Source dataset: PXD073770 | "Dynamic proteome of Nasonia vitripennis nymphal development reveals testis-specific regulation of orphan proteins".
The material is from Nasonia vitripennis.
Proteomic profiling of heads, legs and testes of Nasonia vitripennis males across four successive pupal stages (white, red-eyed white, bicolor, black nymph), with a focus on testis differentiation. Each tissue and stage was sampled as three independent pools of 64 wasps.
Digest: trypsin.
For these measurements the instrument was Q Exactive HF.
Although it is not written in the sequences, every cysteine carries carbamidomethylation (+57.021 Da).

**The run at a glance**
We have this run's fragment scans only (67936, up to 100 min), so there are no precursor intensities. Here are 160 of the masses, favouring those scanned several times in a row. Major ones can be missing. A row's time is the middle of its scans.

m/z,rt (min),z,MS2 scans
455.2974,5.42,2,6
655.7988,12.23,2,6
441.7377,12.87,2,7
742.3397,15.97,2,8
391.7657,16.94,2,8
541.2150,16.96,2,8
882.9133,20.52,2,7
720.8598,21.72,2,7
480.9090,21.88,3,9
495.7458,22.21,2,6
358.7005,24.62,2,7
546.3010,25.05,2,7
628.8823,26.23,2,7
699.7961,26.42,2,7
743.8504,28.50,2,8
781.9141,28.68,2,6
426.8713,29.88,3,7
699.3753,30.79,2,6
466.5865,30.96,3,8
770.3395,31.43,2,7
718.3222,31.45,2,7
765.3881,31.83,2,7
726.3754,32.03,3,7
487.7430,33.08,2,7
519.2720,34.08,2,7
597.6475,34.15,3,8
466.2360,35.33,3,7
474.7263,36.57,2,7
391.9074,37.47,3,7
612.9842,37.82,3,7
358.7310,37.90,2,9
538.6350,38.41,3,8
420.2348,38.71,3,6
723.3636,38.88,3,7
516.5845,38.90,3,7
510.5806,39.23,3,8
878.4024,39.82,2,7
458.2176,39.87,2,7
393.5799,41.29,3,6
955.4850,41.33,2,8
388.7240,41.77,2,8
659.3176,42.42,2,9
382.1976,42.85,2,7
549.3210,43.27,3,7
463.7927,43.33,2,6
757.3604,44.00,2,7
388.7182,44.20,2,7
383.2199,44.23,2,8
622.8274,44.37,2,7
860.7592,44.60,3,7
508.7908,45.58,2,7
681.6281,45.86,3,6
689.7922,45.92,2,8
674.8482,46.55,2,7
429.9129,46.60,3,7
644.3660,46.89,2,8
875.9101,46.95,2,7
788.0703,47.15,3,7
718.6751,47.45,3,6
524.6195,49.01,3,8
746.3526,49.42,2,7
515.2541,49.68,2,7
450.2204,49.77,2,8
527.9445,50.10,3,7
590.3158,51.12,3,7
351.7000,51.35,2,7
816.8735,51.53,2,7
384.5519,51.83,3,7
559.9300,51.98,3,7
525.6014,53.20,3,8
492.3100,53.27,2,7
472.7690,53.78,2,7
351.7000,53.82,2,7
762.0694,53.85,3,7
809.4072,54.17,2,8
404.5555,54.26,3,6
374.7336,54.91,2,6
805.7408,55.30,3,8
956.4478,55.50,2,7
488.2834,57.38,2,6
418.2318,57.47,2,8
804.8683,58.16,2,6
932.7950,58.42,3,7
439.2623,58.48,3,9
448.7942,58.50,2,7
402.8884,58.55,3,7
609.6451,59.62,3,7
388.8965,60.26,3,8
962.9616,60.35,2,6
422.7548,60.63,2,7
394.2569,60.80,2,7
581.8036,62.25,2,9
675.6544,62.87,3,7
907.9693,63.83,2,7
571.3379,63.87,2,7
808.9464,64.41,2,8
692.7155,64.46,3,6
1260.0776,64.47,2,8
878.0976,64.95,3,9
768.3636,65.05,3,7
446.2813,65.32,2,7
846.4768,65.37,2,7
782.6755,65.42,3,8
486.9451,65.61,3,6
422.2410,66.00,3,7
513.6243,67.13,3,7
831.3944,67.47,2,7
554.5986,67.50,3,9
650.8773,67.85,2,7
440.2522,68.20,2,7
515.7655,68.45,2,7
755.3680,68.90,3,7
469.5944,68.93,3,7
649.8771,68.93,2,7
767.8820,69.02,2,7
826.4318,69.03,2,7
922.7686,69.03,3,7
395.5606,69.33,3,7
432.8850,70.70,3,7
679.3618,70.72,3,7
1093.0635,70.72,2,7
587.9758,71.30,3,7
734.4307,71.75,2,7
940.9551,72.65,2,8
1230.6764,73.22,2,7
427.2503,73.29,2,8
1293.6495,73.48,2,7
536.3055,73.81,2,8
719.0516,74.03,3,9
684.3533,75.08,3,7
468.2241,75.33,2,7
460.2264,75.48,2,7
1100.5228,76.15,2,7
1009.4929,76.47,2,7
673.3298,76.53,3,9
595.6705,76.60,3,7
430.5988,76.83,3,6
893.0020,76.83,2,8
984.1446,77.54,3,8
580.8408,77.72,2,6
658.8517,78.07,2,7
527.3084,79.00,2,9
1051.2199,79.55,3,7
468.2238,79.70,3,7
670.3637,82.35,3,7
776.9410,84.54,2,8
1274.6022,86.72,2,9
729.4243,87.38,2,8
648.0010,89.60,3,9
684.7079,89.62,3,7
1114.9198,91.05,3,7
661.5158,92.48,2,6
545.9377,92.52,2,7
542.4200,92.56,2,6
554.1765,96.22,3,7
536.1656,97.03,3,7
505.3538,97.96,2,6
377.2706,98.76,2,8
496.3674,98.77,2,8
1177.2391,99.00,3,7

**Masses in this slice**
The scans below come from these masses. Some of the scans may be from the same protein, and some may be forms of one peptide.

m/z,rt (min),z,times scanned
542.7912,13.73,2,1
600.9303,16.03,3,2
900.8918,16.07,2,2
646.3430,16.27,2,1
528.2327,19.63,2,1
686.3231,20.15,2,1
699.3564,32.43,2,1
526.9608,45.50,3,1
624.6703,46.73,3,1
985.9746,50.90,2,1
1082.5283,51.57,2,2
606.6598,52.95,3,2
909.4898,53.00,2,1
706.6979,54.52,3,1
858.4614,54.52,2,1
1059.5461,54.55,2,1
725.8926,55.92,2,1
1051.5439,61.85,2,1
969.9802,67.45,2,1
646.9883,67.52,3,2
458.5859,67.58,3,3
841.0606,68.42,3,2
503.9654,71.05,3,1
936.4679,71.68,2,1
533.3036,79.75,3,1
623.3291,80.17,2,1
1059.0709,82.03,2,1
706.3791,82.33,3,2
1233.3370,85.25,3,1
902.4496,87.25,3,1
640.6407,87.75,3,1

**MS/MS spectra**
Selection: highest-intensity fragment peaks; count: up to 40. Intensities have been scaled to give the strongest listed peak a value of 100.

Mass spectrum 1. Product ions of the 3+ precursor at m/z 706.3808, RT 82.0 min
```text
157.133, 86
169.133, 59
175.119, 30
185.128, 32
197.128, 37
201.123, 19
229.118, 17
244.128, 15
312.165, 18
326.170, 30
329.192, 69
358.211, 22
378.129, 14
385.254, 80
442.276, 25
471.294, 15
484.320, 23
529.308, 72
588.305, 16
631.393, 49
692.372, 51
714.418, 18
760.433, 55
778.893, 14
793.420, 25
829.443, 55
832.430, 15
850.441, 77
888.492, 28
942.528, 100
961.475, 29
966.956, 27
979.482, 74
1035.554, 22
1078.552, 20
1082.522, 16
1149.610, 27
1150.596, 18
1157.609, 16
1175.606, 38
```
Fragment annotation: 175.119 y1 +R, 329.192 y3 +PG, 442.276 y4 +I, 529.308 y5 +S, 692.372 y6 +Y, 793.420 y7 +T, 850.441 y8 +G, 979.482 y9 +E, 1078.552 y10 +V, 1175.606 y11 +P, 588.305 y11++, 229.118 b2 +DL, 829.443 b7, 942.528 b8 +L, 312.165 y3-NH3, 832.430 y8-H2O, 961.475 y9-H2O, 201.123 a2, 169.133 int PV-CO, 197.128 int PV, 244.128 int DK, 326.170 int PVE, 358.211 int PFL, 471.294 int PFLL
Sequence: DLDKPFLLPVEGTYSIPGR
Reliability: very high, 99%
Lower-ranked matches: none
Source protein: Elongation factor Tu (100121273, A0A7M7H1V9)
Likely also present: ALDDFYDKNFQEFVPLR, 3+, precursor 706.35. Ions: 185.128 b2, 385.254 y3, 484.320 y4, 631.393 y5, 760.433 y6, 888.492 y7, 1035.554 y8, 1149.610 y9

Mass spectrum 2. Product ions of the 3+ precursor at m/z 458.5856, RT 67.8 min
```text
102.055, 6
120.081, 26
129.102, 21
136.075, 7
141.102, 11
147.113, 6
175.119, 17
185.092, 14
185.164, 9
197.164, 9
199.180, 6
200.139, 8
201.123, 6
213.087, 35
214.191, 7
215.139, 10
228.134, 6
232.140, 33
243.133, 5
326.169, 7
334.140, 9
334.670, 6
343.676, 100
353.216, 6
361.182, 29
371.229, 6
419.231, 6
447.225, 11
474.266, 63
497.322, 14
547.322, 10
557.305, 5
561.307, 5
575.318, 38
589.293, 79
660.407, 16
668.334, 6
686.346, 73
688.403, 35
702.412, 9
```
Fragment annotation: 175.119 y1 +R, 232.140 y2 +G, 361.182 y3 +E, 474.266 y4 +L, 589.293 y5 +D, 686.346 y6 +P, 343.676 y6++, 371.229 b3 +KIE, 575.318 b5 +FG, 688.403 b6 +L, 668.334 y6-H2O, 334.670 y6-H2O++, 353.216 b3-H2O, 557.305 b5-H2O, 214.191 a2, 547.322 a5, 660.407 a6, 185.092 int PD-CO, 213.087 int PD, 215.139 int IE-CO, 243.133 int IE, 326.169 int LPD, 334.140 int EFG, 447.225 int IEFG, 102.055 E immonium, 120.081 F immonium
Sequence: KIEFGLPDLEGR
Reliability: very high, 99%
Lower-ranked matches: none
Source protein: 26S proteasome regulatory subunit 7 (100113655, A0A7M7G840)

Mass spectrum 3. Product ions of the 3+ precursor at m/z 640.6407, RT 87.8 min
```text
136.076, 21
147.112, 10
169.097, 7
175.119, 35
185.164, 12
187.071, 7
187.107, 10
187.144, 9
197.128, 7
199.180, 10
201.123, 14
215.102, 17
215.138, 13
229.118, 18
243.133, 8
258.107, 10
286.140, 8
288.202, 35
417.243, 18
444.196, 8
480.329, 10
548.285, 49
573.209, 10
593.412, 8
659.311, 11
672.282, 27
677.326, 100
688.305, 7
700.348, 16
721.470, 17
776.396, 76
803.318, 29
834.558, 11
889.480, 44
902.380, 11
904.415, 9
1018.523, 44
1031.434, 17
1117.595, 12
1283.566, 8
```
Fragment annotation: 175.119 y1 +R, 288.202 y2 +I, 417.243 y3 +E, 548.285 y4 +M, 677.326 y5 +E, 776.396 y6 +V, 889.480 y7 +L, 1018.523 y8 +E, 1117.595 y9 +V, 215.102 b2 +VD, 286.140 b3 +A, 672.282 b7, 803.318 b8 +M, 1031.434 b10 +VE, 659.311 y5-H2O, 187.107 a2, 187.071 int DA, 201.123 int VE-CO, 215.138 int EL-CO, 229.118 int VE, 243.133 int EL, 258.107 int DAA
Sequence: VDAADAEMVELVEMEIR
Reliability: very high, 99%
Lower-ranked matches: none
Source protein: Elongation factor Tu (100121273, A0A7M7H1V9)

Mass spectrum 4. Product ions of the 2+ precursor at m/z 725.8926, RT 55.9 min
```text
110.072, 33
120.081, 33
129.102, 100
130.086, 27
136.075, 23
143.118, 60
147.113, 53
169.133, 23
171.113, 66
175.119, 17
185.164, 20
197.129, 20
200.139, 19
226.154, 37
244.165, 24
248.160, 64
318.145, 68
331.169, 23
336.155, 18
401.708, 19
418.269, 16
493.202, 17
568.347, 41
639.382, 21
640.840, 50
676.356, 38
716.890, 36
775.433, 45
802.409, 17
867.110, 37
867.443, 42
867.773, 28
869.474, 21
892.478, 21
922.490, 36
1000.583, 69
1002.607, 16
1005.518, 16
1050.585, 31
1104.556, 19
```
Fragment annotation: 147.113 y1 +K, 248.160 y2 +T, 418.269 y4 +AV, 922.490 y8, 1050.585 y9 +K, 640.840 y11++ +TE, 676.356 y12++ +A, 171.113 b2 +VA, 1104.556 b10, 129.102 y1-H2O, 130.086 y1-NH3, 143.118 a2, 244.165 a3, 716.890 precursor-H2O++, 120.081 F immonium
Sequence: VATEKDFLEAVTK
Reliability: very high, 99%
Lower-ranked matches: none
Source protein: 26S proteasome regulatory subunit 7 (100113655, A0A7M7G840)

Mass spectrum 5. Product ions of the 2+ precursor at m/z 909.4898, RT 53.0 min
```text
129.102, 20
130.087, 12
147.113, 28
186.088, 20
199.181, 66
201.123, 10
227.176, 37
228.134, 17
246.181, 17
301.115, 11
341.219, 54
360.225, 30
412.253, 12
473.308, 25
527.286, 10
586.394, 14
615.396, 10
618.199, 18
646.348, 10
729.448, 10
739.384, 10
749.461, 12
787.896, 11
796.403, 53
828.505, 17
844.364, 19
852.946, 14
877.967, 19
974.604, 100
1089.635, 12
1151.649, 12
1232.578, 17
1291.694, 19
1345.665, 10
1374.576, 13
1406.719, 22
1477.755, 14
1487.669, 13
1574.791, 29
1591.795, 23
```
Fragment annotation: 147.113 y1 +K, 246.181 y2 +V, 360.225 y3 +N, 473.308 y4 +I, 586.394 y5 +I, 749.461 y6 +Y, 974.604 y8 +PK, 1089.635 y9 +D, 1291.694 y11 +SD, 646.348 y11++, 1406.719 y12 +D, 1477.755 y13 +A, 739.384 y13++, 1591.795 y14 +N, 796.403 y14++, 852.946 y15++ +I, 227.176 b2 +II, 341.219 b3 +N, 412.253 b4 +A, 527.286 b5 +D, 844.364 b8 +SDD, 1232.578 b11 +PKY, 1345.665 b12 +I, 129.102 y1-H2O, 130.087 y1-NH3, 787.896 y14-NH3++, 199.181 a2, 186.088 int NA, 228.134 int IN, 301.115 int NAD
Sequence: IINADSDDPKYIINVK
Reliability: very high, 99%
Lower-ranked matches: none
Source protein: 26S proteasome regulatory subunit 7 (100113655, A0A7M7G840)

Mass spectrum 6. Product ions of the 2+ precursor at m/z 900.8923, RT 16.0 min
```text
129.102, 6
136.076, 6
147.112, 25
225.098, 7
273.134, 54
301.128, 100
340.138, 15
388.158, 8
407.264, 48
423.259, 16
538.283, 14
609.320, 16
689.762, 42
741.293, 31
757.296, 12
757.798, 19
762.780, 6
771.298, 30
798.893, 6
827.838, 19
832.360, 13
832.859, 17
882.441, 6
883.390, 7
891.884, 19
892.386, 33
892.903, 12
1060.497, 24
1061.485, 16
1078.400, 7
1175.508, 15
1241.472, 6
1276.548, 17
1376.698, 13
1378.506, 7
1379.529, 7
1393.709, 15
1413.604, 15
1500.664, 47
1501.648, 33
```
Fragment annotation: 147.112 y1 +K, 423.259 y3 +YI, 538.283 y4 +D, 609.320 y5 +A, 1060.497 y9, 1175.508 y10 +D, 1276.548 y11 +T, 1413.604 y12 +H, 1500.664 y13 +S, 832.360 y14++ +Y, 301.128 b2 +HY, 388.158 b3 +S, 741.293 b6 +HTD, 1378.506 b12, 689.762 b12++, 771.298 b13++ +Y, 827.838 b14++ +I, 129.102 y1-H2O, 882.441 y8-H2O, 273.134 a2, 891.884 precursor-H2O++, 892.386 precursor-NH3++, 225.098 int SH, 136.076 Y immonium, 832.859 y14++ 13C
Sequence: HYSHTDCPGHADYIK
Reliability: very high, 99%
Lower-ranked matches: none
Source protein: Elongation factor Tu (100121273, A0A7M7H1V9)

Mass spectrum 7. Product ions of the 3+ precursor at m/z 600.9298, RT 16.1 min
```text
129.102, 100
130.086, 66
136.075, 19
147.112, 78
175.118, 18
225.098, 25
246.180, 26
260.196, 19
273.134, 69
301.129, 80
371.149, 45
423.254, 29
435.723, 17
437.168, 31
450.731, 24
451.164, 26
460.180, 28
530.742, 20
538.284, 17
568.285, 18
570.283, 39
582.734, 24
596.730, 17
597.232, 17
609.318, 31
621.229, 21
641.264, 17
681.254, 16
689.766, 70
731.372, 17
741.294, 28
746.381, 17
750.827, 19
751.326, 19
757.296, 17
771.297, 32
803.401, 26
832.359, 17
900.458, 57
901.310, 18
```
The same neutral mass as scan 6, in a different charge state and at about the same time. The peaks in common include that scan's b6, b12++, b13++, y1, y3, y4, y5 and y14++.
Fragment annotation: 147.112 y1 +K, 260.196 y2 +I, 423.254 y3 +Y, 538.284 y4 +D, 609.318 y5 +A, 746.381 y6 +H, 803.401 y7 +G, 900.458 y8 +P, 450.731 y8++, 530.742 y9++ +C, 750.827 y13++, 832.359 y14++ +Y, 301.129 b2 +HY, 741.294 b6, 371.149 b6++, 901.310 b7 +C, 451.164 b7++, 596.730 b10++ +PGH, 689.766 b12++ +AD, 771.297 b13++ +Y, 129.102 y1-H2O, 130.086 y1-NH3, 273.134 a2, 225.098 int SH, 641.264 int PGHADY, 136.075 Y immonium, 597.232 b10++ 13C, 751.326 y13++ 13C
Sequence: HYSHTDCPGHADYIK
Reliability: very high, 99%
Lower-ranked matches: none
Source protein: Elongation factor Tu (100121273, A0A7M7H1V9)

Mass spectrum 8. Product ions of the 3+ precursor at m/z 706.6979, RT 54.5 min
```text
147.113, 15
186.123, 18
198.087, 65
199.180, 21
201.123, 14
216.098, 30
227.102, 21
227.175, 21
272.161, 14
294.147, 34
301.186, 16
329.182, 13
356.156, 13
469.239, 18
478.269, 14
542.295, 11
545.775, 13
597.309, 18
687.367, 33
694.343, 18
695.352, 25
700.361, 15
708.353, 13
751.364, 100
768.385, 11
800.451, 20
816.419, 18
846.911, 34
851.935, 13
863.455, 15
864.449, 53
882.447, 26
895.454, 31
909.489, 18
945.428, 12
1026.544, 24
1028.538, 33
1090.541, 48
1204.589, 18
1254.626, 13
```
Fragment annotation: 147.113 y1 +K, 294.147 y2 +M[+15.9949], 478.269 y4 +AI, 694.343 y6 +SE, 751.364 y7 +G, 864.449 y8 +I, 1090.541 y10 +PE, 545.775 y10++, 1204.589 y11 +N, 695.352 y13++ +GK, 816.419 y15++ +LE, 851.935 y16++ +A, 895.454 y17++ +S, 216.098 b3 +GSA, 329.182 b4 +L, 1028.538 b11, 1254.626 b13 +PE, 687.367 y7-CH4SO, 800.451 y8-CH4SO, 1026.544 y10-CH4SO, 863.455 y17-CH4SO++, 198.087 b3-H2O, 469.239 b6-H2O, 768.385 b9-H2O, 301.186 a4, 186.123 int GK, 201.123 int LS, 227.102 int PE, 272.161 int SAL
Sequence: GSALSALEGKNPEIGSEAIM[+15.9949]K
Reliability: very high, 99%
Lower-ranked matches: none
Source protein: Elongation factor Tu (100121273, A0A7M7H1V9)

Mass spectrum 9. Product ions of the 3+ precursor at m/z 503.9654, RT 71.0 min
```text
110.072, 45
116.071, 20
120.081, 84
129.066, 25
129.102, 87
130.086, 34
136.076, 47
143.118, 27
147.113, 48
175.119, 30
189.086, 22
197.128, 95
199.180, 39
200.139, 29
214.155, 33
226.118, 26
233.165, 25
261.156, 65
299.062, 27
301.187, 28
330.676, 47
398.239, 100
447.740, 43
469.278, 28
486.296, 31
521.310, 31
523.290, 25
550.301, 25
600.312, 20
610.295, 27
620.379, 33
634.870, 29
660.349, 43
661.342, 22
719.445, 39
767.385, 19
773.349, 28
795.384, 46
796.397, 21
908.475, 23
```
Fragment annotation: 147.113 y1 +K, 261.156 y2 +N, 521.310 y4 +FI, 620.379 y5 +V, 719.445 y6 +V, 634.870 y11++, 129.102 y1-H2O, 130.086 y1-NH3, 523.290 b5-H2O, 660.349 b6-H2O, 330.676 b6-H2O++, 214.155 a2, 110.072 H immonium, 120.081 F immonium
Sequence: QIGIEHIVVFINK
Reliability: very high, 99%
Lower-ranked matches: none
Source protein: Elongation factor Tu (100121273, A0A7M7H1V9)

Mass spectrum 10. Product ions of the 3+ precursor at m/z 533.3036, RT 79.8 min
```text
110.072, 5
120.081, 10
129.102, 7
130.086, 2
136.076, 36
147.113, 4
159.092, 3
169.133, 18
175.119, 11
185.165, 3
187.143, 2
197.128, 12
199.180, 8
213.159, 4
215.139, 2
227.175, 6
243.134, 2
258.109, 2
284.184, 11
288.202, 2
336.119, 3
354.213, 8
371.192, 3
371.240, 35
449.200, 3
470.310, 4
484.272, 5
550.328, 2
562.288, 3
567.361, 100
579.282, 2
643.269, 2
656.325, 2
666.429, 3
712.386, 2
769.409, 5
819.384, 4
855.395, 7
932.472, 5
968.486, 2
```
Fragment annotation: 175.119 y1 +R, 371.240 y3 +PV, 470.310 y4 +V, 567.361 y5 +P, 284.184 y5++, 666.429 y6 +V, 227.175 b2 +LL, 484.272 b4 +EQ, 712.386 b6 +ID, 769.409 b7 +G, 932.472 b8 +Y, 354.213 y3-NH3, 199.180 a2, 169.133 int VP-CO, 197.128 int VP, 215.139 int LE-CO, 243.134 int LE, 258.109 int EQ, 336.119 int DGY, 371.192 int LEQ, 449.200 int IDGY, 136.076 Y immonium
Sequence: LLEQIDGYVPVPVR
Reliability: very high, 99%
Lower-ranked matches: none
Source protein: Elongation factor Tu (100121273, A0A7M7H1V9)

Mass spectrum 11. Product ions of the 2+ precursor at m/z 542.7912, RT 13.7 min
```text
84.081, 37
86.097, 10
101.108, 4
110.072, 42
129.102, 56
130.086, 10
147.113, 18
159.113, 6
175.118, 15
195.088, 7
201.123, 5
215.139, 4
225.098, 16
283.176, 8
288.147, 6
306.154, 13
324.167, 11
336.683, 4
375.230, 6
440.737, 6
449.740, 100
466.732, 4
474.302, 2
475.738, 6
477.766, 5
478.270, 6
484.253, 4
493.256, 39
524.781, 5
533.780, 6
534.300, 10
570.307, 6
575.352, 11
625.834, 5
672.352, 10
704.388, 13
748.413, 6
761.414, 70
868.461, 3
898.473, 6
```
Fragment annotation: 175.118 y1 +R, 474.302 y4 +VTV, 575.352 y5 +T, 704.388 y6 +E, 761.414 y7 +G, 898.473 y8 +H, 449.740 y8++, 493.256 y9++ +S, 324.167 b3 +VSH, 440.737 y8-H2O++, 484.253 y9-H2O++, 306.154 b3-H2O, 159.113 a2, 533.780 precursor-H2O++, 195.088 int HG, 201.123 int TV, 225.098 int SH, 110.072 H immonium
Sequence: VSHGETVTVR
Reliability: very high, 99%
Lower-ranked matches: none
Source protein: Golgi resident protein GCP60 (100121026, A0A7M7G640)

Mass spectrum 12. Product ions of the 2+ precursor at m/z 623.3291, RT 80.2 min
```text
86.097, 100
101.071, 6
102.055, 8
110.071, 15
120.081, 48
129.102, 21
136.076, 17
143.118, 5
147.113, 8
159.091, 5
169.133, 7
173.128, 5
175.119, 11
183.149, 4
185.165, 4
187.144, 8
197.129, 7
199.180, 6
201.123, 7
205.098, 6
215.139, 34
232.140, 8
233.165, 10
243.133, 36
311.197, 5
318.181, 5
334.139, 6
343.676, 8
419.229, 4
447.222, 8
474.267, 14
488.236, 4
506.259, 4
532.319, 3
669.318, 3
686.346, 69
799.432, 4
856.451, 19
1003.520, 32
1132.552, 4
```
Relative to scan 2, this peptide measures about 128.09 Da lighter. Shared peaks include scan 2's y1, y2, y4, y6 and y6++. Shifted by that mass: that scan's b3 to 243.133 (b2 here), b5 to 447.222 (b4 here).
Fragment annotation: 175.119 y1 +R, 232.140 y2 +G, 474.267 y4 +LE, 686.346 y6 +PD, 343.676 y6++, 799.432 y7 +L, 856.451 y8 +G, 1003.520 y9 +F, 1132.552 y10 +E, 243.133 b2 +IE, 447.222 b4 +FG, 669.318 y6-NH3, 215.139 a2, 419.229 a4, 205.098 int FG, 318.181 int FGL, 334.139 int EFG, 86.097 L/I immonium, 102.055 E immonium, 120.081 F immonium
Sequence: IEFGLPDLEGR
Reliability: very high, 99%
Lower-ranked matches: none
Source protein: 26S proteasome regulatory subunit 7 (100113655, A0A7M7G840)

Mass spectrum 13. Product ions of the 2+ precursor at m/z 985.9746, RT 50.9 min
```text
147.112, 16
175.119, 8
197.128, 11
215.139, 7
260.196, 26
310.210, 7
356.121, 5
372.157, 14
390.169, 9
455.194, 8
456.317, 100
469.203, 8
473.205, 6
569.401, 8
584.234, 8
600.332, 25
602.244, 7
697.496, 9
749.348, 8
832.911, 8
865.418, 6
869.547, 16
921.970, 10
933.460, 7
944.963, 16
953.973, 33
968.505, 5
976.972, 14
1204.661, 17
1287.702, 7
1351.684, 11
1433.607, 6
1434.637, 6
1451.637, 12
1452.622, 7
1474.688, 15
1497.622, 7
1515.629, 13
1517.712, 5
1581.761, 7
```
Fragment annotation: 147.112 y1 +K, 260.196 y2 +I, 456.317 y4 +PV, 569.401 y5 +I, 697.496 y6 +K, 869.547 y8 +GD, 1204.661 y11 +GYD, 1351.684 y12 +M[+15.9949], 390.169 b3 +ELM[+15.9949], 1515.629 b13, 372.157 b3-H2O, 473.205 b4-H2O, 602.244 b5-H2O, 1451.637 b13-CH4SO, 1497.622 b13-H2O, 215.139 a2, 953.973 precursor-CH4SO++, 976.972 precursor-H2O++, 197.128 int PV, 310.210 int IPV
Sequence: ELM[+15.9949]TEM[+15.9949]GYDGDKIPVIK
Reliability: very high, 99%
Lower-ranked matches: none
Source protein: Elongation factor Tu (100121273, A0A7M7H1V9)

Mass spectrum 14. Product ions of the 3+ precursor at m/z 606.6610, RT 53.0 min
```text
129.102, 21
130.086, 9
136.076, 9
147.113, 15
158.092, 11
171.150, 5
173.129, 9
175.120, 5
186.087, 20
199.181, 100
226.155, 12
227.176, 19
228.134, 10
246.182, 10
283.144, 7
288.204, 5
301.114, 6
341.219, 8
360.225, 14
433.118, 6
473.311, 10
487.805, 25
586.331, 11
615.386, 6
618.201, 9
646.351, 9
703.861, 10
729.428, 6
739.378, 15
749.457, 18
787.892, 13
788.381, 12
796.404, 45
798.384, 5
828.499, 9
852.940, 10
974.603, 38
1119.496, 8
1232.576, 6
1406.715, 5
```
Same neutral mass as scan 5, at another charge and at about the same time. The peaks in common include scan 5's y4, y6, y8, y11++, y12, y13++, y14++ and y15++.
Fragment annotation: 147.113 y1 +K, 246.182 y2 +V, 360.225 y3 +N, 473.311 y4 +I, 749.457 y6 +YI, 974.603 y8 +PK, 487.805 y8++, 646.351 y11++ +SDD, 1406.715 y12 +D, 703.861 y12++, 739.378 y13++ +A, 796.404 y14++ +N, 852.940 y15++ +I, 227.176 b2 +II, 341.219 b3 +N, 1232.576 b11, 129.102 y1-H2O, 130.086 y1-NH3, 787.892 y14-NH3++, 199.181 a2, 158.092 int NA-CO, 186.087 int NA, 226.155 int PK, 228.134 int IN, 301.114 int NAD, 433.118 int DSDD, 615.386 int PKYII, 729.428 int PKYIIN, 136.076 Y immonium
Sequence: IINADSDDPKYIINVK
Reliability: very high, 99%
Lower-ranked matches: none
Source protein: 26S proteasome regulatory subunit 7 (100113655, A0A7M7G840)

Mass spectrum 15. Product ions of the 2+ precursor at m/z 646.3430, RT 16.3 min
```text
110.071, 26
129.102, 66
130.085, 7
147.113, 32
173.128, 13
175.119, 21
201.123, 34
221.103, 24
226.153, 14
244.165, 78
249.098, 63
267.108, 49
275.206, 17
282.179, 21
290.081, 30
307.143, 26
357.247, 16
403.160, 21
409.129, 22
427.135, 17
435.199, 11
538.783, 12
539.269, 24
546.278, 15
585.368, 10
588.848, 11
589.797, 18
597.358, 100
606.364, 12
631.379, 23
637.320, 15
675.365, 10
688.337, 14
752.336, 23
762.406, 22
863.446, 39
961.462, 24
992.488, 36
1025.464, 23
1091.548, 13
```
Fragment annotation: 147.113 y1 +K, 275.206 y2 +K, 675.365 y6, 863.446 y8 +TS, 992.488 y9 +E, 1091.548 y10 +V, 546.278 y10++, 589.797 y11++ +S, 201.123 b2 +LS, 129.102 y1-H2O, 130.085 y1-NH3, 282.179 b3-H2O, 173.128 a2
Sequence: LSVETSSSPEKK
Reliability: very high, 99%
Lower-ranked matches: none
Source protein: Golgi resident protein GCP60 (100121026, A0A7M7G640)

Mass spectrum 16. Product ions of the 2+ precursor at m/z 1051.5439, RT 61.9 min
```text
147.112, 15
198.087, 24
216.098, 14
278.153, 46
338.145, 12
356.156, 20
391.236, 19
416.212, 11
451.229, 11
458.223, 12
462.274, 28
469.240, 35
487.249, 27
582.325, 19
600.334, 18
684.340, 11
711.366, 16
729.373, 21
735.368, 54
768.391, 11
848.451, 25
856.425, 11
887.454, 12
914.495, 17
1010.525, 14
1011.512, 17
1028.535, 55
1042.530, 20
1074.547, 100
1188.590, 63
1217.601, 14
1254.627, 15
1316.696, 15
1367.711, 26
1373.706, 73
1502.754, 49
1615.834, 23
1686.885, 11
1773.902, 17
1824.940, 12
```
Relative to scan 8, the neutral mass is about 16.00 Da lighter. Recurring here: that scan's b3, b11, b13 and y1. Shifted by that mass: that scan's y2 to 278.153, y4 to 462.274, y7 to 735.368, y8 to 848.451, y10 to 1074.547.
Fragment annotation: 147.112 y1 +K, 278.153 y2 +M, 391.236 y3 +I, 462.274 y4 +A, 735.368 y7 +GSE, 848.451 y8 +I, 1074.547 y10 +PE, 1188.590 y11 +N, 1316.696 y12 +K, 1373.706 y13 +G, 1502.754 y14 +E, 1615.834 y15 +L, 1773.902 y17 +SA, 887.454 y17++, 216.098 b3 +GSA, 416.212 b5 +LS, 487.249 b6 +A, 600.334 b7 +L, 729.373 b8 +E, 914.495 b10 +GK, 1028.535 b11 +N, 1254.627 b13 +PE, 1367.711 b14 +I, 856.425 b18++, 1824.940 b19 +I, 198.087 b3-H2O, 469.240 b6-H2O, 582.325 b7-H2O, 711.366 b8-H2O, 768.391 b9-H2O, 1010.525 b11-H2O, 1011.512 b11-NH3, 1042.530 precursor-H2O++
Sequence: GSALSALEGKNPEIGSEAIMK
Reliability: very high, 99%
Lower-ranked matches: none
Source protein: Elongation factor Tu (100121273, A0A7M7H1V9)

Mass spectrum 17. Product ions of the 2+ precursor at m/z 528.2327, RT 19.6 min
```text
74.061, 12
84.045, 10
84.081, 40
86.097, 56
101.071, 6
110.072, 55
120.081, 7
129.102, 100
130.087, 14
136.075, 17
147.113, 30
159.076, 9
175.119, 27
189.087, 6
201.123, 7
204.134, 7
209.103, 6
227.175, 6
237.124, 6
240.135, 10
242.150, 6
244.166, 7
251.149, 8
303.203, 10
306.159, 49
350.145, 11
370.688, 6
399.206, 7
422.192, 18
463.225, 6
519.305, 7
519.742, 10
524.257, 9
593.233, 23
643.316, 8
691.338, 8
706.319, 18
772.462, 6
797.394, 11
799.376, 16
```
Fragment annotation: 175.119 y1 +R, 306.159 y2 +M, 593.233 y5 +GDD, 706.319 y6 +L, 422.192 y7++ +H, 350.145 b3 +PDH, 463.225 b4 +L, 86.097 L/I immonium, 110.072 H immonium
Sequence: PDHLGDDMR
Reliability: very high, 99%
Lower-ranked matches: none
Source protein: 26S proteasome regulatory subunit 7 (100113655, A0A7M7G840)

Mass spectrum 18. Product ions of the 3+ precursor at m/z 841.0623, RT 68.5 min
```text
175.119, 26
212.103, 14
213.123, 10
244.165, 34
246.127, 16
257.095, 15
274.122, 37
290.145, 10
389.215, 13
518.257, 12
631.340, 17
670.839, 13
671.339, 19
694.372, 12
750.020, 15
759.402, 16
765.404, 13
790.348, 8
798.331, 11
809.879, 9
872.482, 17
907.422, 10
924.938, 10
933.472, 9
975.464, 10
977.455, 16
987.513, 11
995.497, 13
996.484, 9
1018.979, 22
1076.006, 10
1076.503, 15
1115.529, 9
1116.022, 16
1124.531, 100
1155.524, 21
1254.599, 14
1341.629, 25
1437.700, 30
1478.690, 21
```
Fragment annotation: 175.119 y1 +R, 694.372 y6, 765.404 y7 +A, 995.497 y9 +TE, 1155.524 y10 +C, 1254.599 y11 +V, 1341.629 y12 +S, 1478.690 y13 +H, 924.938 y17++, 975.464 y18++ +T, 1018.979 y19++ +S, 1076.006 y20++ +N, 1124.531 y21++ +P, 750.020 y21+++, 274.122 b2 +LC, 1115.529 y21-H2O++, 1116.022 y21-NH3++, 246.127 a2, 212.103 int PN, 1076.503 y20++ 13C
Sequence: LCPNSTGAEIHSVCTEAGMFAIR
Reliability: very high, 99%
Lower-ranked matches: none
Source protein: 26S proteasome regulatory subunit 7 (100113655, A0A7M7G840)

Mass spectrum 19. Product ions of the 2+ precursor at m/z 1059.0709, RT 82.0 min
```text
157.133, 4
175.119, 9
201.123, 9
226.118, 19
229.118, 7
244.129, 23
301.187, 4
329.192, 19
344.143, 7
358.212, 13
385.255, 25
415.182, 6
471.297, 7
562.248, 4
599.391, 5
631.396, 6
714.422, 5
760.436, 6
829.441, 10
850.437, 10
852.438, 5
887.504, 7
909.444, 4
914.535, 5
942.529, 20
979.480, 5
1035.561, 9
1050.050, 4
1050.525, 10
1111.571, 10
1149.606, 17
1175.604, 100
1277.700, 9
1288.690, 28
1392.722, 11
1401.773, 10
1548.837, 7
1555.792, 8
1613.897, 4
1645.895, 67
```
The same neutral mass as scan 1, at another charge and at about the same time. Recurring here: that scan's b2, b7, b8, y1, y3, y8, y9 and y11.
Fragment annotation: 175.119 y1 +R, 329.192 y3 +PG, 850.437 y8, 979.480 y9 +E, 1175.604 y11 +PV, 1288.690 y12 +L, 1401.773 y13 +L, 1548.837 y14 +F, 1645.895 y15 +P, 887.504 y16++ +K, 229.118 b2 +DL, 344.143 b3 +D, 829.441 b7, 942.529 b8 +L, 201.123 a2, 914.535 a8, 1050.050 precursor-H2O++, 244.129 int DK, 358.212 int PFL, 471.297 int PFLL
Sequence: DLDKPFLLPVEGTYSIPGR
Reliability: very high, 99%
Lower-ranked matches: none
Source protein: Elongation factor Tu (100121273, A0A7M7H1V9)
Likely also present: ALDDFYDKNFQEFVPLR, 2+, precursor 1059.02. Ions: 385.255 y3, 415.182 b4, 562.248 b5, 631.396 y5, 760.436 y6, 1035.561 y8, 1149.606 y9, 1277.700 y10, 1392.722 y11, 1555.792 y12

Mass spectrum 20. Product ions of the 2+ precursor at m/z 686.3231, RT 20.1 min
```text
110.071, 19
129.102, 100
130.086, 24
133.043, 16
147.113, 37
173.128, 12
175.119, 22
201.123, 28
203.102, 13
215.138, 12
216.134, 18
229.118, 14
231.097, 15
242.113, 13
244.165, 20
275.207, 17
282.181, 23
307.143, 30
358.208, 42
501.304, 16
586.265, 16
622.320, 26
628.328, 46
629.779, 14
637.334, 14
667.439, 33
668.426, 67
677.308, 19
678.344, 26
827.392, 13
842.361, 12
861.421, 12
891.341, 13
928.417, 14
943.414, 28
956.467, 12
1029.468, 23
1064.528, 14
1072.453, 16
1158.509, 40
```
Compared with scan 15, the neutral mass is about 79.96 Da heavier. Recurring here: scan 15's b2, y1 and y2. Shifted by that mass, divided by the ion's charge: that scan's y8 to 943.414, y9 to 1072.453, y10++ to 586.265, y11++ to 629.779.
Fragment annotation: 147.113 y1 +K, 275.207 y2 +K, 501.304 y4 +PE, 842.361 y7 +SSS[+79.9663], 943.414 y8 +T, 1072.453 y9 +E, 586.265 y10++ +V, 629.779 y11++ +S, 201.123 b2 +LS, 129.102 y1-H2O, 130.086 y1-NH3, 282.181 b3-H2O, 173.128 a2, 637.334 precursor-H3PO4++
Sequence: LSVETSSS[+79.9663]PEKK
Reliability: low, 60%
Lower-ranked matches: LSVETS[+79.9663]SSPEKK, very low, 20%; LSVETSS[+79.9663]SPEKK, very low, 20%
The doubt is over which residue is modified.
Source protein: Golgi resident protein GCP60 (100121026, A0A7M7G640)

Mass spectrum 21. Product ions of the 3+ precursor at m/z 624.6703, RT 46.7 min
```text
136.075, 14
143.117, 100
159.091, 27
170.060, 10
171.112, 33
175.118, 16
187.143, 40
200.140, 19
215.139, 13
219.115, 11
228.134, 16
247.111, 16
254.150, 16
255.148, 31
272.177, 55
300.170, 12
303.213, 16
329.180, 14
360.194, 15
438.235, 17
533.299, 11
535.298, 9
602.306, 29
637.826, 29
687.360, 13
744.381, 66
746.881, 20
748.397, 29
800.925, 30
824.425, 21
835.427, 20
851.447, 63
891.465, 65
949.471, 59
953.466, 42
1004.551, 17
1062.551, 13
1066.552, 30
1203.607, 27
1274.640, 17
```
Fragment annotation: 175.118 y1 +R, 303.213 y2 +K, 533.299 y4 +TE, 824.425 y6 +YQ, 953.466 y7 +E, 1066.552 y8 +I, 1203.607 y9 +H, 602.306 y9++, 1274.640 y10 +A, 637.826 y10++, 687.360 y11++ +V, 744.381 y12++ +N, 800.925 y13++ +I, 851.447 y14++ +T, 171.112 b2 +GI, 254.150 b3-H2O, 143.117 a2, 187.143 int IT-CO, 200.140 int IN-CO, 215.139 int IT, 228.134 int IN, 329.180 int TIN, 136.075 Y immonium
Sequence: GITINVAHIEYQTEKR
Reliability: very high, 99%
Lower-ranked matches: none
Source protein: Elongation factor Tu (100121273, A0A7M7H1V9)
Likely also present: WLNSPNVYQK, 2+, precursor 624.82. Ions: 300.170 b2, 438.235 y3, 748.397 y6, 835.427 y7, 949.471 y8, 1062.551 y9

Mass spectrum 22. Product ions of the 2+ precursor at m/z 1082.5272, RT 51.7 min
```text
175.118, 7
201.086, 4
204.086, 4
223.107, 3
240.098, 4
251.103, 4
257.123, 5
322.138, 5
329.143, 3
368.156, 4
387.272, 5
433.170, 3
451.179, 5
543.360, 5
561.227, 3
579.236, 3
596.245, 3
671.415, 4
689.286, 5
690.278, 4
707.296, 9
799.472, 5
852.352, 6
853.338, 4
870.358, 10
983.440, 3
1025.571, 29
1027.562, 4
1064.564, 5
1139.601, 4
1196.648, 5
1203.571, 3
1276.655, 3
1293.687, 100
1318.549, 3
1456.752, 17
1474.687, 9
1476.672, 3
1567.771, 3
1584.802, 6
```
Fragment annotation: 175.118 y1 +R, 387.272 y3 +LV, 543.360 y5 +GV, 671.415 y6 +Q, 799.472 y7 +Q, 1025.571 y9 +PE, 1139.601 y10 +N, 1196.648 y11 +G, 1293.687 y12 +P, 1456.752 y13 +Y, 1584.802 y14 +Q, 251.103 b2 +SY, 322.138 b3 +A, 451.179 b4 +E, 579.236 b5 +Q, 707.296 b6 +Q, 870.358 b7 +Y, 1276.655 y12-NH3, 1567.771 y14-NH3, 433.170 b4-H2O, 561.227 b5-H2O, 689.286 b6-H2O, 690.278 b6-NH3, 852.352 b7-H2O, 853.338 b7-NH3, 223.107 a2, 201.086 int AE, 257.123 int QQ, 329.143 int AEQ
Sequence: SYAEQQYPGNPEQQGVLVR picked at isotope +1
Reliability: very high, 99%
Lower-ranked matches: none
Source protein: Golgi resident protein GCP60 (100121026, A0A7M7G640)

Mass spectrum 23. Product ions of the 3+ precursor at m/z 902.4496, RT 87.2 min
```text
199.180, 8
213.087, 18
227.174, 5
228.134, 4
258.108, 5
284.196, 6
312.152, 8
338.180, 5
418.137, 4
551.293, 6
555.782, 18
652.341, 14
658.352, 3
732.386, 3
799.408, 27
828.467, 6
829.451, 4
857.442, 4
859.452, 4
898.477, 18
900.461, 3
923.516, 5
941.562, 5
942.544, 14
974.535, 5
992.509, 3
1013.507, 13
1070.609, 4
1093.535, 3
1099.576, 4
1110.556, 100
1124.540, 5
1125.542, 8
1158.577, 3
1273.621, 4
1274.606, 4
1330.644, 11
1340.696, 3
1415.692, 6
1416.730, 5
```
Fragment annotation: 338.180 y6++, 228.134 y4-H2O++
Sequence: NMITGTAQMDGAILVVAATDGAMPQTK
Reliability: very low, 15%
Lower-ranked matches: M[+15.9949]ESLENPARPPITMYRQGSKLDR, very low, 15%
The fragments do not clearly separate these candidates.
Source protein: Elongation factor Tu (100121273, A0A7M7H1V9), if the peptide is right

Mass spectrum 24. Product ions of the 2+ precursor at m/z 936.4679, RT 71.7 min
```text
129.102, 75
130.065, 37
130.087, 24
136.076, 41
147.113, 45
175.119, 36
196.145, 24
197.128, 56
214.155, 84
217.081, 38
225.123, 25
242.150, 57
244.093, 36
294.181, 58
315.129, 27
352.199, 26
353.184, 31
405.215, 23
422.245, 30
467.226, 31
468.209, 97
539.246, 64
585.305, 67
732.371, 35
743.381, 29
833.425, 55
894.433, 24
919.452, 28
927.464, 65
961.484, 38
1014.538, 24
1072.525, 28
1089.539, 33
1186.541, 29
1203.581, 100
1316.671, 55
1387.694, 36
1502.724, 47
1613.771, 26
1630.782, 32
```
Fragment annotation: 147.113 y1 +K, 294.181 y2 +F, 422.245 y3 +Q, 585.305 y4 +Y, 732.371 y5 +F, 833.425 y6 +T, 961.484 y7 +Q, 1089.539 y8 +Q, 1203.581 y9 +N, 1316.671 y10 +L, 1387.694 y11 +A, 1502.724 y12 +D, 1630.782 y13 +Q, 242.150 b2 +QI, 129.102 y1-H2O, 130.087 y1-NH3, 405.215 y3-NH3, 1072.525 y8-NH3, 1186.541 y9-NH3, 1613.771 y13-NH3, 225.123 b2-NH3, 352.199 b3-H2O, 353.184 b3-NH3, 467.226 b4-H2O, 468.209 b4-NH3, 539.246 b5-NH3, 894.433 b8-NH3, 214.155 a2, 927.464 precursor-H2O++, 244.093 int QD, 315.129 int QDA, 136.076 Y immonium
Sequence: QIQDALNQQTFYQFK
Reliability: very high, 99%
Lower-ranked matches: none
Source protein: Golgi resident protein GCP60 (100121026, A0A7M7G640)

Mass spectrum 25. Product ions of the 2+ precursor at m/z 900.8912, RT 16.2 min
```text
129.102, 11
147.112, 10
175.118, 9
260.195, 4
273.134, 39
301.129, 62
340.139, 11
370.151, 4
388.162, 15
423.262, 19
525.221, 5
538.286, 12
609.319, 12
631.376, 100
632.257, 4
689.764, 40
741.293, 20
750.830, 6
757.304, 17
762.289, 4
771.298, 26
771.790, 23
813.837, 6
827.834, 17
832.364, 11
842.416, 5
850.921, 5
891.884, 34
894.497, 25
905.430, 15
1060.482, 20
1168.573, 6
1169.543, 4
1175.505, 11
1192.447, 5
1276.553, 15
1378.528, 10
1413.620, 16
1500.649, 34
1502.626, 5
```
Same neutral mass as scan 7, at another charge and at about the same time. Shared peaks include that scan's b13++, y1, y2, y3, y4, y5, y13++ and y14++.
Fragment annotation: 147.112 y1 +K, 260.195 y2 +I, 423.262 y3 +Y, 538.286 y4 +D, 609.319 y5 +A, 1060.482 y9, 1175.505 y10 +D, 1276.553 y11 +T, 1413.620 y12 +H, 1500.649 y13 +S, 750.830 y13++, 832.364 y14++ +Y, 301.129 b2 +HY, 388.162 b3 +S, 525.221 b4 +H, 741.293 b6 +TD, 1192.447 b10, 632.257 b11++ +A, 1378.528 b12 +D, 689.764 b12++, 771.298 b13++ +Y, 827.834 b14++ +I, 129.102 y1-H2O, 370.151 b3-H2O, 762.289 b13-H2O++, 273.134 a2, 891.884 precursor-H2O++
Sequence: HYSHTDCPGHADYIK
Reliability: very high, 99%
Lower-ranked matches: none
Source protein: Elongation factor Tu (100121273, A0A7M7H1V9)

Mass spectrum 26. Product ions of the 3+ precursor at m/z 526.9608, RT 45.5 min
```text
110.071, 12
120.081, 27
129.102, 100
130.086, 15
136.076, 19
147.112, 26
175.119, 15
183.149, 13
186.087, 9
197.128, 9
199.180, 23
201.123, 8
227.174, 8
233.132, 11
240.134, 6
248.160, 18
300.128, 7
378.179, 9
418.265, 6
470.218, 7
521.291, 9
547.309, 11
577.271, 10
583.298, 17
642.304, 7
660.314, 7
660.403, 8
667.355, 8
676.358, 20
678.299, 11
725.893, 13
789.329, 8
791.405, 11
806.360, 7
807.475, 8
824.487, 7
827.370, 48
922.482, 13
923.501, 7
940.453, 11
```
Against scan 4, the neutral mass is about 128.09 Da heavier. Shared peaks include scan 4's y1, y2, y4, y8 and y12++.
Fragment annotation: 147.112 y1 +K, 248.160 y2 +T, 418.265 y4 +AV, 547.309 y5 +E, 922.482 y8 +DFL, 676.358 y12++, 725.893 y13++ +V, 129.102 y1-H2O, 130.086 y1-NH3, 201.123 y4-NH3++, 667.355 y12-H2O++, 521.291 precursor-NH3+++, 120.081 F immonium
Sequence: KVATEKDFLEAVTK
Reliability: very high, 99%
Lower-ranked matches: none
Source protein: 26S proteasome regulatory subunit 7 (100113655, A0A7M7G840)

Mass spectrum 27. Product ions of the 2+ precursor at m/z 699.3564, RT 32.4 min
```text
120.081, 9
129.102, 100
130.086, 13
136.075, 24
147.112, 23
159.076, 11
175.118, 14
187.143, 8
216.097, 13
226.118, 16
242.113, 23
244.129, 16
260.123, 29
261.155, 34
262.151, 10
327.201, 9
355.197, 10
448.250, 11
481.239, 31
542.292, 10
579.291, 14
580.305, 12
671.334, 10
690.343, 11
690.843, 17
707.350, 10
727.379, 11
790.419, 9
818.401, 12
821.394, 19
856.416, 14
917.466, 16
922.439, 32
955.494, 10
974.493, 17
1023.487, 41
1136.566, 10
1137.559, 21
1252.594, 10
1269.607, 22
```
Fragment annotation: 147.112 y1 +K, 261.155 y2 +N, 481.239 y4 +GY, 580.305 y5 +V, 727.379 y6 +F, 856.416 y7 +E, 955.494 y8 +V, 1269.607 y11 +GQE, 542.292 b5, 671.334 b6 +E, 818.401 b7 +F, 917.466 b8 +V, 974.493 b9 +G, 1137.559 b10 +Y, 129.102 y1-H2O, 130.086 y1-NH3, 244.129 y2-NH3, 690.343 precursor-H2O++, 690.843 precursor-NH3++, 120.081 F immonium, 136.075 Y immonium
Sequence: KGQEVEFVGYNK
Reliability: very high, 99%
Lower-ranked matches: none
Source protein: Elongation factor Tu (100121273, A0A7M7H1V9)
Likely also present: TGTLTTNQMSVSR, 2+, precursor 698.35. Ions: 159.076 b2, 175.118 y1, 260.123 b3, 262.151 y2, 448.250 y4, 579.291 y5, 707.350 y6, 821.394 y7, 922.439 y8, 1023.487 y9, 1136.566 y10

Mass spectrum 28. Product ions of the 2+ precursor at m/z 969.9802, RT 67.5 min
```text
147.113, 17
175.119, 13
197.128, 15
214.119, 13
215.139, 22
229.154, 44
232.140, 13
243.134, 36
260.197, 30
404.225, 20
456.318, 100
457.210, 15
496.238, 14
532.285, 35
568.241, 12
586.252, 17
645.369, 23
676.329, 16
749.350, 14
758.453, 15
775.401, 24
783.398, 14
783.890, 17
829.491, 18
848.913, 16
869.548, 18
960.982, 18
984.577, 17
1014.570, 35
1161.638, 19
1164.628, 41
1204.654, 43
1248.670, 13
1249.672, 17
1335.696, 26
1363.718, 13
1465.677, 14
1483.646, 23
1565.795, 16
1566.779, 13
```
Against scan 13, the neutral mass is about 31.99 Da lighter. The peaks in common include that scan's y1, y2, y4, y8 and y11. Shifted by that mass: that scan's b13 to 1483.646.
Fragment annotation: 147.113 y1 +K, 260.197 y2 +I, 456.318 y4 +PV, 869.548 y8, 984.577 y9 +D, 1204.654 y11 +GY, 1335.696 y12 +M, 1565.795 y14 +TE, 783.398 y14++, 848.913 y15++ +M, 243.134 b2 +EL, 1483.646 b13, 457.210 b4-H2O, 586.252 b5-H2O, 215.139 a2, 960.982 precursor-H2O++, 197.128 int PV
Sequence: ELMTEMGYDGDKIPVIK
Reliability: very high, 99%
Lower-ranked matches: none
Source protein: Elongation factor Tu (100121273, A0A7M7H1V9)
Likely also present: AVDECNSFGQALIQTAGR, 2+, precursor 968.96. Ions: 175.119 y1, 232.140 y2, 404.225 y4, 532.285 y5, 645.369 y6, 758.453 y7, 829.491 y8, 1014.570 y10, 1161.638 y11, 1248.670 y12

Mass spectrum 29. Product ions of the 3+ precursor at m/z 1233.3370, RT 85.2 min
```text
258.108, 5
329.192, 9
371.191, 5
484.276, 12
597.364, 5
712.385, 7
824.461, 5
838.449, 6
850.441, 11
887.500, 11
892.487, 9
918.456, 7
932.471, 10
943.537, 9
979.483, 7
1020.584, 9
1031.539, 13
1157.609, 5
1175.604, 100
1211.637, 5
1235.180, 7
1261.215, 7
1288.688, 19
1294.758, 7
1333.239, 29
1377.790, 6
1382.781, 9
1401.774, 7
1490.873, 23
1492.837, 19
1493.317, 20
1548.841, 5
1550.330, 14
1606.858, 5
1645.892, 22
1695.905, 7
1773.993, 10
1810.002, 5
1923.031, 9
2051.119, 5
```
Fragment annotation: 329.192 y3 +PGR, 850.441 y8, 979.483 y9 +E, 1175.604 y11 +PV, 1288.688 y12 +L, 1401.774 y13 +L, 1548.841 y14 +F, 1645.892 y15 +P, 1773.993 y16 +K, 887.500 y16++, 1235.180 y22++, 1333.239 y24++ +PV, 1382.781 y25++ +V, 1550.330 y28++ +DGY, 1606.858 y29++ +I, 484.276 b4, 597.364 b5 +I, 712.385 b6 +D, 932.471 b8 +GY, 1031.539 b9 +V, 1923.031 b17, 2051.119 b18 +K, 1261.215 b22++, 258.108 int EQ, 371.191 int LEQ
Sequence: LLEQIDGYVPVPVRDLDKPFLLPVEGTYSIPGR picked at isotope +2
Reliability: high, 90%
Lower-ranked matches: none
Source protein: Elongation factor Tu (100121273, A0A7M7H1V9)

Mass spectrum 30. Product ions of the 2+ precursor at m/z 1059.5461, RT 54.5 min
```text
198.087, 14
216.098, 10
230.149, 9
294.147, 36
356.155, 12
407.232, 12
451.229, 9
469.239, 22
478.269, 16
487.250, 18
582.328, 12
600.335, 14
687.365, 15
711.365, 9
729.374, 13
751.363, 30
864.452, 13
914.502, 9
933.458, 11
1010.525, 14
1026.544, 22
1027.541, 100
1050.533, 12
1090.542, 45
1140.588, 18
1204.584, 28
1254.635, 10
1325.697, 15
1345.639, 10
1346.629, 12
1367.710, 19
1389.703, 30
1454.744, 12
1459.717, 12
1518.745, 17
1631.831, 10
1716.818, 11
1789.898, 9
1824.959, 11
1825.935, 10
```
The same neutral mass as scan 8, in a different charge state and at about the same time. Recurring here: that scan's b3, b13, y2, y4, y7, y8, y10 and y11.
Fragment annotation: 294.147 y2 +M[+15.9949]K, 407.232 y3 +I, 478.269 y4 +A, 751.363 y7 +GSE, 864.452 y8 +I, 1090.542 y10 +PE, 1204.584 y11 +N, 1389.703 y13 +GK, 1518.745 y14 +E, 1631.831 y15 +L, 1789.898 y17 +SA, 216.098 b3 +GSA, 487.250 b6 +LSA, 600.335 b7 +L, 729.374 b8 +E, 914.502 b10 +GK, 1254.635 b13 +NPE, 1367.710 b14 +I, 230.149 y2-CH4SO, 687.365 y7-CH4SO, 1026.544 y10-CH4SO, 1140.588 y11-CH4SO, 1325.697 y13-CH4SO, 1454.744 y14-CH4SO, 198.087 b3-H2O, 469.239 b6-H2O, 582.328 b7-H2O, 711.365 b8-H2O, 1010.525 b11-H2O, 1027.541 precursor-CH4SO++, 1050.533 precursor-H2O++
Sequence: GSALSALEGKNPEIGSEAIM[+15.9949]K
Reliability: very high, 99%
Lower-ranked matches: none
Source protein: Elongation factor Tu (100121273, A0A7M7H1V9)

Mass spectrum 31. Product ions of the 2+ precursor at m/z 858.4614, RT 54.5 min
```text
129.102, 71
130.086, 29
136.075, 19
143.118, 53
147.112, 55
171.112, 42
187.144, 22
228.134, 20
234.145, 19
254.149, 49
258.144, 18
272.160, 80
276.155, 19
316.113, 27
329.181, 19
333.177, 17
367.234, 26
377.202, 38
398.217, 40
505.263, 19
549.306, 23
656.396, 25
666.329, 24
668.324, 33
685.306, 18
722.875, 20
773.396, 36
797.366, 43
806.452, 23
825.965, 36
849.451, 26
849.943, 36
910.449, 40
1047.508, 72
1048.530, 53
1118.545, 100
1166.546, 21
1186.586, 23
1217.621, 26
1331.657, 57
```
Relative to scan 21, the neutral mass is about 156.08 Da lighter. The peaks in common include scan 21's b2. Moved by the same mass, divided by the ion's charge: that scan's y9 to 1047.508 (y8 here), y10 to 1118.545 (y9 here), y12++ to 666.329 (y11++ here), y13++ to 722.875 (y12++ here), y14++ to 773.396 (y13++ here).
Fragment annotation: 147.112 y1 +K, 276.155 y2 +E, 377.202 y3 +T, 505.263 y4 +Q, 668.324 y5 +Y, 797.366 y6 +E, 910.449 y7 +I, 1047.508 y8 +H, 1118.545 y9 +A, 1217.621 y10 +V, 1331.657 y11 +N, 666.329 y11++, 722.875 y12++ +I, 773.396 y13++ +T, 171.112 b2 +GI, 272.160 b3 +T, 806.452 b8, 129.102 y1-H2O, 130.086 y1-NH3, 258.144 y2-H2O, 254.149 b3-H2O, 367.234 b4-H2O, 143.118 a2, 849.451 precursor-H2O++, 849.943 precursor-NH3++, 228.134 int IN, 329.181 int TIN, 136.075 Y immonium
Sequence: GITINVAHIEYQTEK
Reliability: high, 90%
Lower-ranked matches: none
Source protein: Elongation factor Tu (100121273, A0A7M7H1V9)

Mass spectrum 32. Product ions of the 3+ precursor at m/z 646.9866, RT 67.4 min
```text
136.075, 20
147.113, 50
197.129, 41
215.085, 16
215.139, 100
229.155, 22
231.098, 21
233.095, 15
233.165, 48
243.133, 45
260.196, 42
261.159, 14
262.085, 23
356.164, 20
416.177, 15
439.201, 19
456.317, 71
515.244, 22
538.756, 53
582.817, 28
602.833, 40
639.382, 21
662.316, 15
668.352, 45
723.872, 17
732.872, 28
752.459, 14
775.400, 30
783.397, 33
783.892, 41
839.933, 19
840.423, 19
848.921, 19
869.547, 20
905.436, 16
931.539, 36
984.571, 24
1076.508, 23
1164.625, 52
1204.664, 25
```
The same neutral mass as scan 28, in a different charge state and at about the same time. Recurring here: that scan's y1, y2, y4, y8, y9, y11, y14++ and y15++.
Fragment annotation: 147.113 y1 +K, 260.196 y2 +I, 456.317 y4 +PV, 869.547 y8, 984.571 y9 +D, 1204.664 y11 +GY, 602.833 y11++, 668.352 y12++ +M, 732.872 y13++ +E, 783.397 y14++ +T, 848.921 y15++ +M, 243.133 b2 +EL, 723.872 y13-H2O++, 356.164 b3-H2O, 215.139 a2, 197.129 int PV, 215.085 int MT-H2O, 231.098 int TE, 233.095 int MT, 416.177 int DGDK, 136.075 Y immonium, 783.892 y14++ 13C
Sequence: ELMTEMGYDGDKIPVIK
Reliability: high, 90%
Lower-ranked matches: none
Source protein: Elongation factor Tu (100121273, A0A7M7H1V9)

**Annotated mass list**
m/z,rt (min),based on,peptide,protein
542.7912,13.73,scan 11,VSHGETVTVR,Golgi resident protein GCP60 (A0A7M7G640)
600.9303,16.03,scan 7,HYSHTDCPGHADYIK,Elongation factor Tu (A0A7M7H1V9)
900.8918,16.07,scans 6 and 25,HYSHTDCPGHADYIK,Elongation factor Tu (A0A7M7H1V9)
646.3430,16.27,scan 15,LSVETSSSPEKK,Golgi resident protein GCP60 (A0A7M7G640)
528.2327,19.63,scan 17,PDHLGDDMR,26S proteasome regulatory subunit 7 (A0A7M7G840)
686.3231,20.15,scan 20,LSVETSSS[+79.9663]PEKK (site uncertain),Golgi resident protein GCP60 (A0A7M7G640)
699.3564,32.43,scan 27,KGQEVEFVGYNK,Elongation factor Tu (A0A7M7H1V9)
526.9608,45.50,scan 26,KVATEKDFLEAVTK,26S proteasome regulatory subunit 7 (A0A7M7G840)
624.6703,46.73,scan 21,GITINVAHIEYQTEKR,Elongation factor Tu (A0A7M7H1V9)
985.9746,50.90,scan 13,ELM[+15.9949]TEM[+15.9949]GYDGDKIPVIK,Elongation factor Tu (A0A7M7H1V9)
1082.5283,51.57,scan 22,SYAEQQYPGNPEQQGVLVR picked at isotope +1,Golgi resident protein GCP60 (A0A7M7G640)
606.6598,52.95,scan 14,IINADSDDPKYIINVK,26S proteasome regulatory subunit 7 (A0A7M7G840)
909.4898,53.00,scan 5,IINADSDDPKYIINVK,26S proteasome regulatory subunit 7 (A0A7M7G840)
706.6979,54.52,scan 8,GSALSALEGKNPEIGSEAIM[+15.9949]K,Elongation factor Tu (A0A7M7H1V9)
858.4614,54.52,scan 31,GITINVAHIEYQTEK,Elongation factor Tu (A0A7M7H1V9)
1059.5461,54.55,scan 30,GSALSALEGKNPEIGSEAIM[+15.9949]K,Elongation factor Tu (A0A7M7H1V9)
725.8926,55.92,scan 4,VATEKDFLEAVTK,26S proteasome regulatory subunit 7 (A0A7M7G840)
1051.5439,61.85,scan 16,GSALSALEGKNPEIGSEAIMK,Elongation factor Tu (A0A7M7H1V9)
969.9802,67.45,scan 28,ELMTEMGYDGDKIPVIK,Elongation factor Tu (A0A7M7H1V9)
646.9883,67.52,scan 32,ELMTEMGYDGDKIPVIK,Elongation factor Tu (A0A7M7H1V9)
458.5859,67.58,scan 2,KIEFGLPDLEGR,26S proteasome regulatory subunit 7 (A0A7M7G840)
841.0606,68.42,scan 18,LCPNSTGAEIHSVCTEAGMFAIR,26S proteasome regulatory subunit 7 (A0A7M7G840)
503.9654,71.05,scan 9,QIGIEHIVVFINK,Elongation factor Tu (A0A7M7H1V9)
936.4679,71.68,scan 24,QIQDALNQQTFYQFK,Golgi resident protein GCP60 (A0A7M7G640)
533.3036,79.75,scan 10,LLEQIDGYVPVPVR,Elongation factor Tu (A0A7M7H1V9)
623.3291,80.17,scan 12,IEFGLPDLEGR,26S proteasome regulatory subunit 7 (A0A7M7G840)
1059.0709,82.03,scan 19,DLDKPFLLPVEGTYSIPGR,Elongation factor Tu (A0A7M7H1V9)
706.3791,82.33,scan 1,DLDKPFLLPVEGTYSIPGR,Elongation factor Tu (A0A7M7H1V9)
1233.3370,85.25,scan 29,LLEQIDGYVPVPVRDLDKPFLLPVEGTYSIPGR picked at isotope +2,Elongation factor Tu (A0A7M7H1V9)
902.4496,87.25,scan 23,NMITGTAQMDGAILVVAATDGAMPQTK (only a guess),"Elongation factor Tu (A0A7M7H1V9), if the peptide is right"
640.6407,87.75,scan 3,VDAADAEMVELVEMEIR,Elongation factor Tu (A0A7M7H1V9)

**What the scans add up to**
- Scans 1, 3, 6, 7, 8, 9, 10, 13, 16, 19, 21, 25, 27, 28, 29, 30, 31 and 32: 11 peptides of Elongation factor Tu (100121273, A0A7M7H1V9). These scans cover residues 111-141, 176-276 and 291-302 of its 472 residues. Scan 23 may belong here too.
- Scans 2, 4, 5, 12, 14, 17, 18 and 26: 7 peptides of 26S proteasome regulatory subunit 7 (100113655, A0A7M7G840). These scans cover residues 2-10, 102-117, 341-352, 377-399 and 403-416 of its 434 residues.
- Scans 11, 15, 20, 22 and 24: 4 peptides of Golgi resident protein GCP60 (100121026, A0A7M7G640). These scans cover residues 19-30, 194-227 and 324-333 of its 471 residues.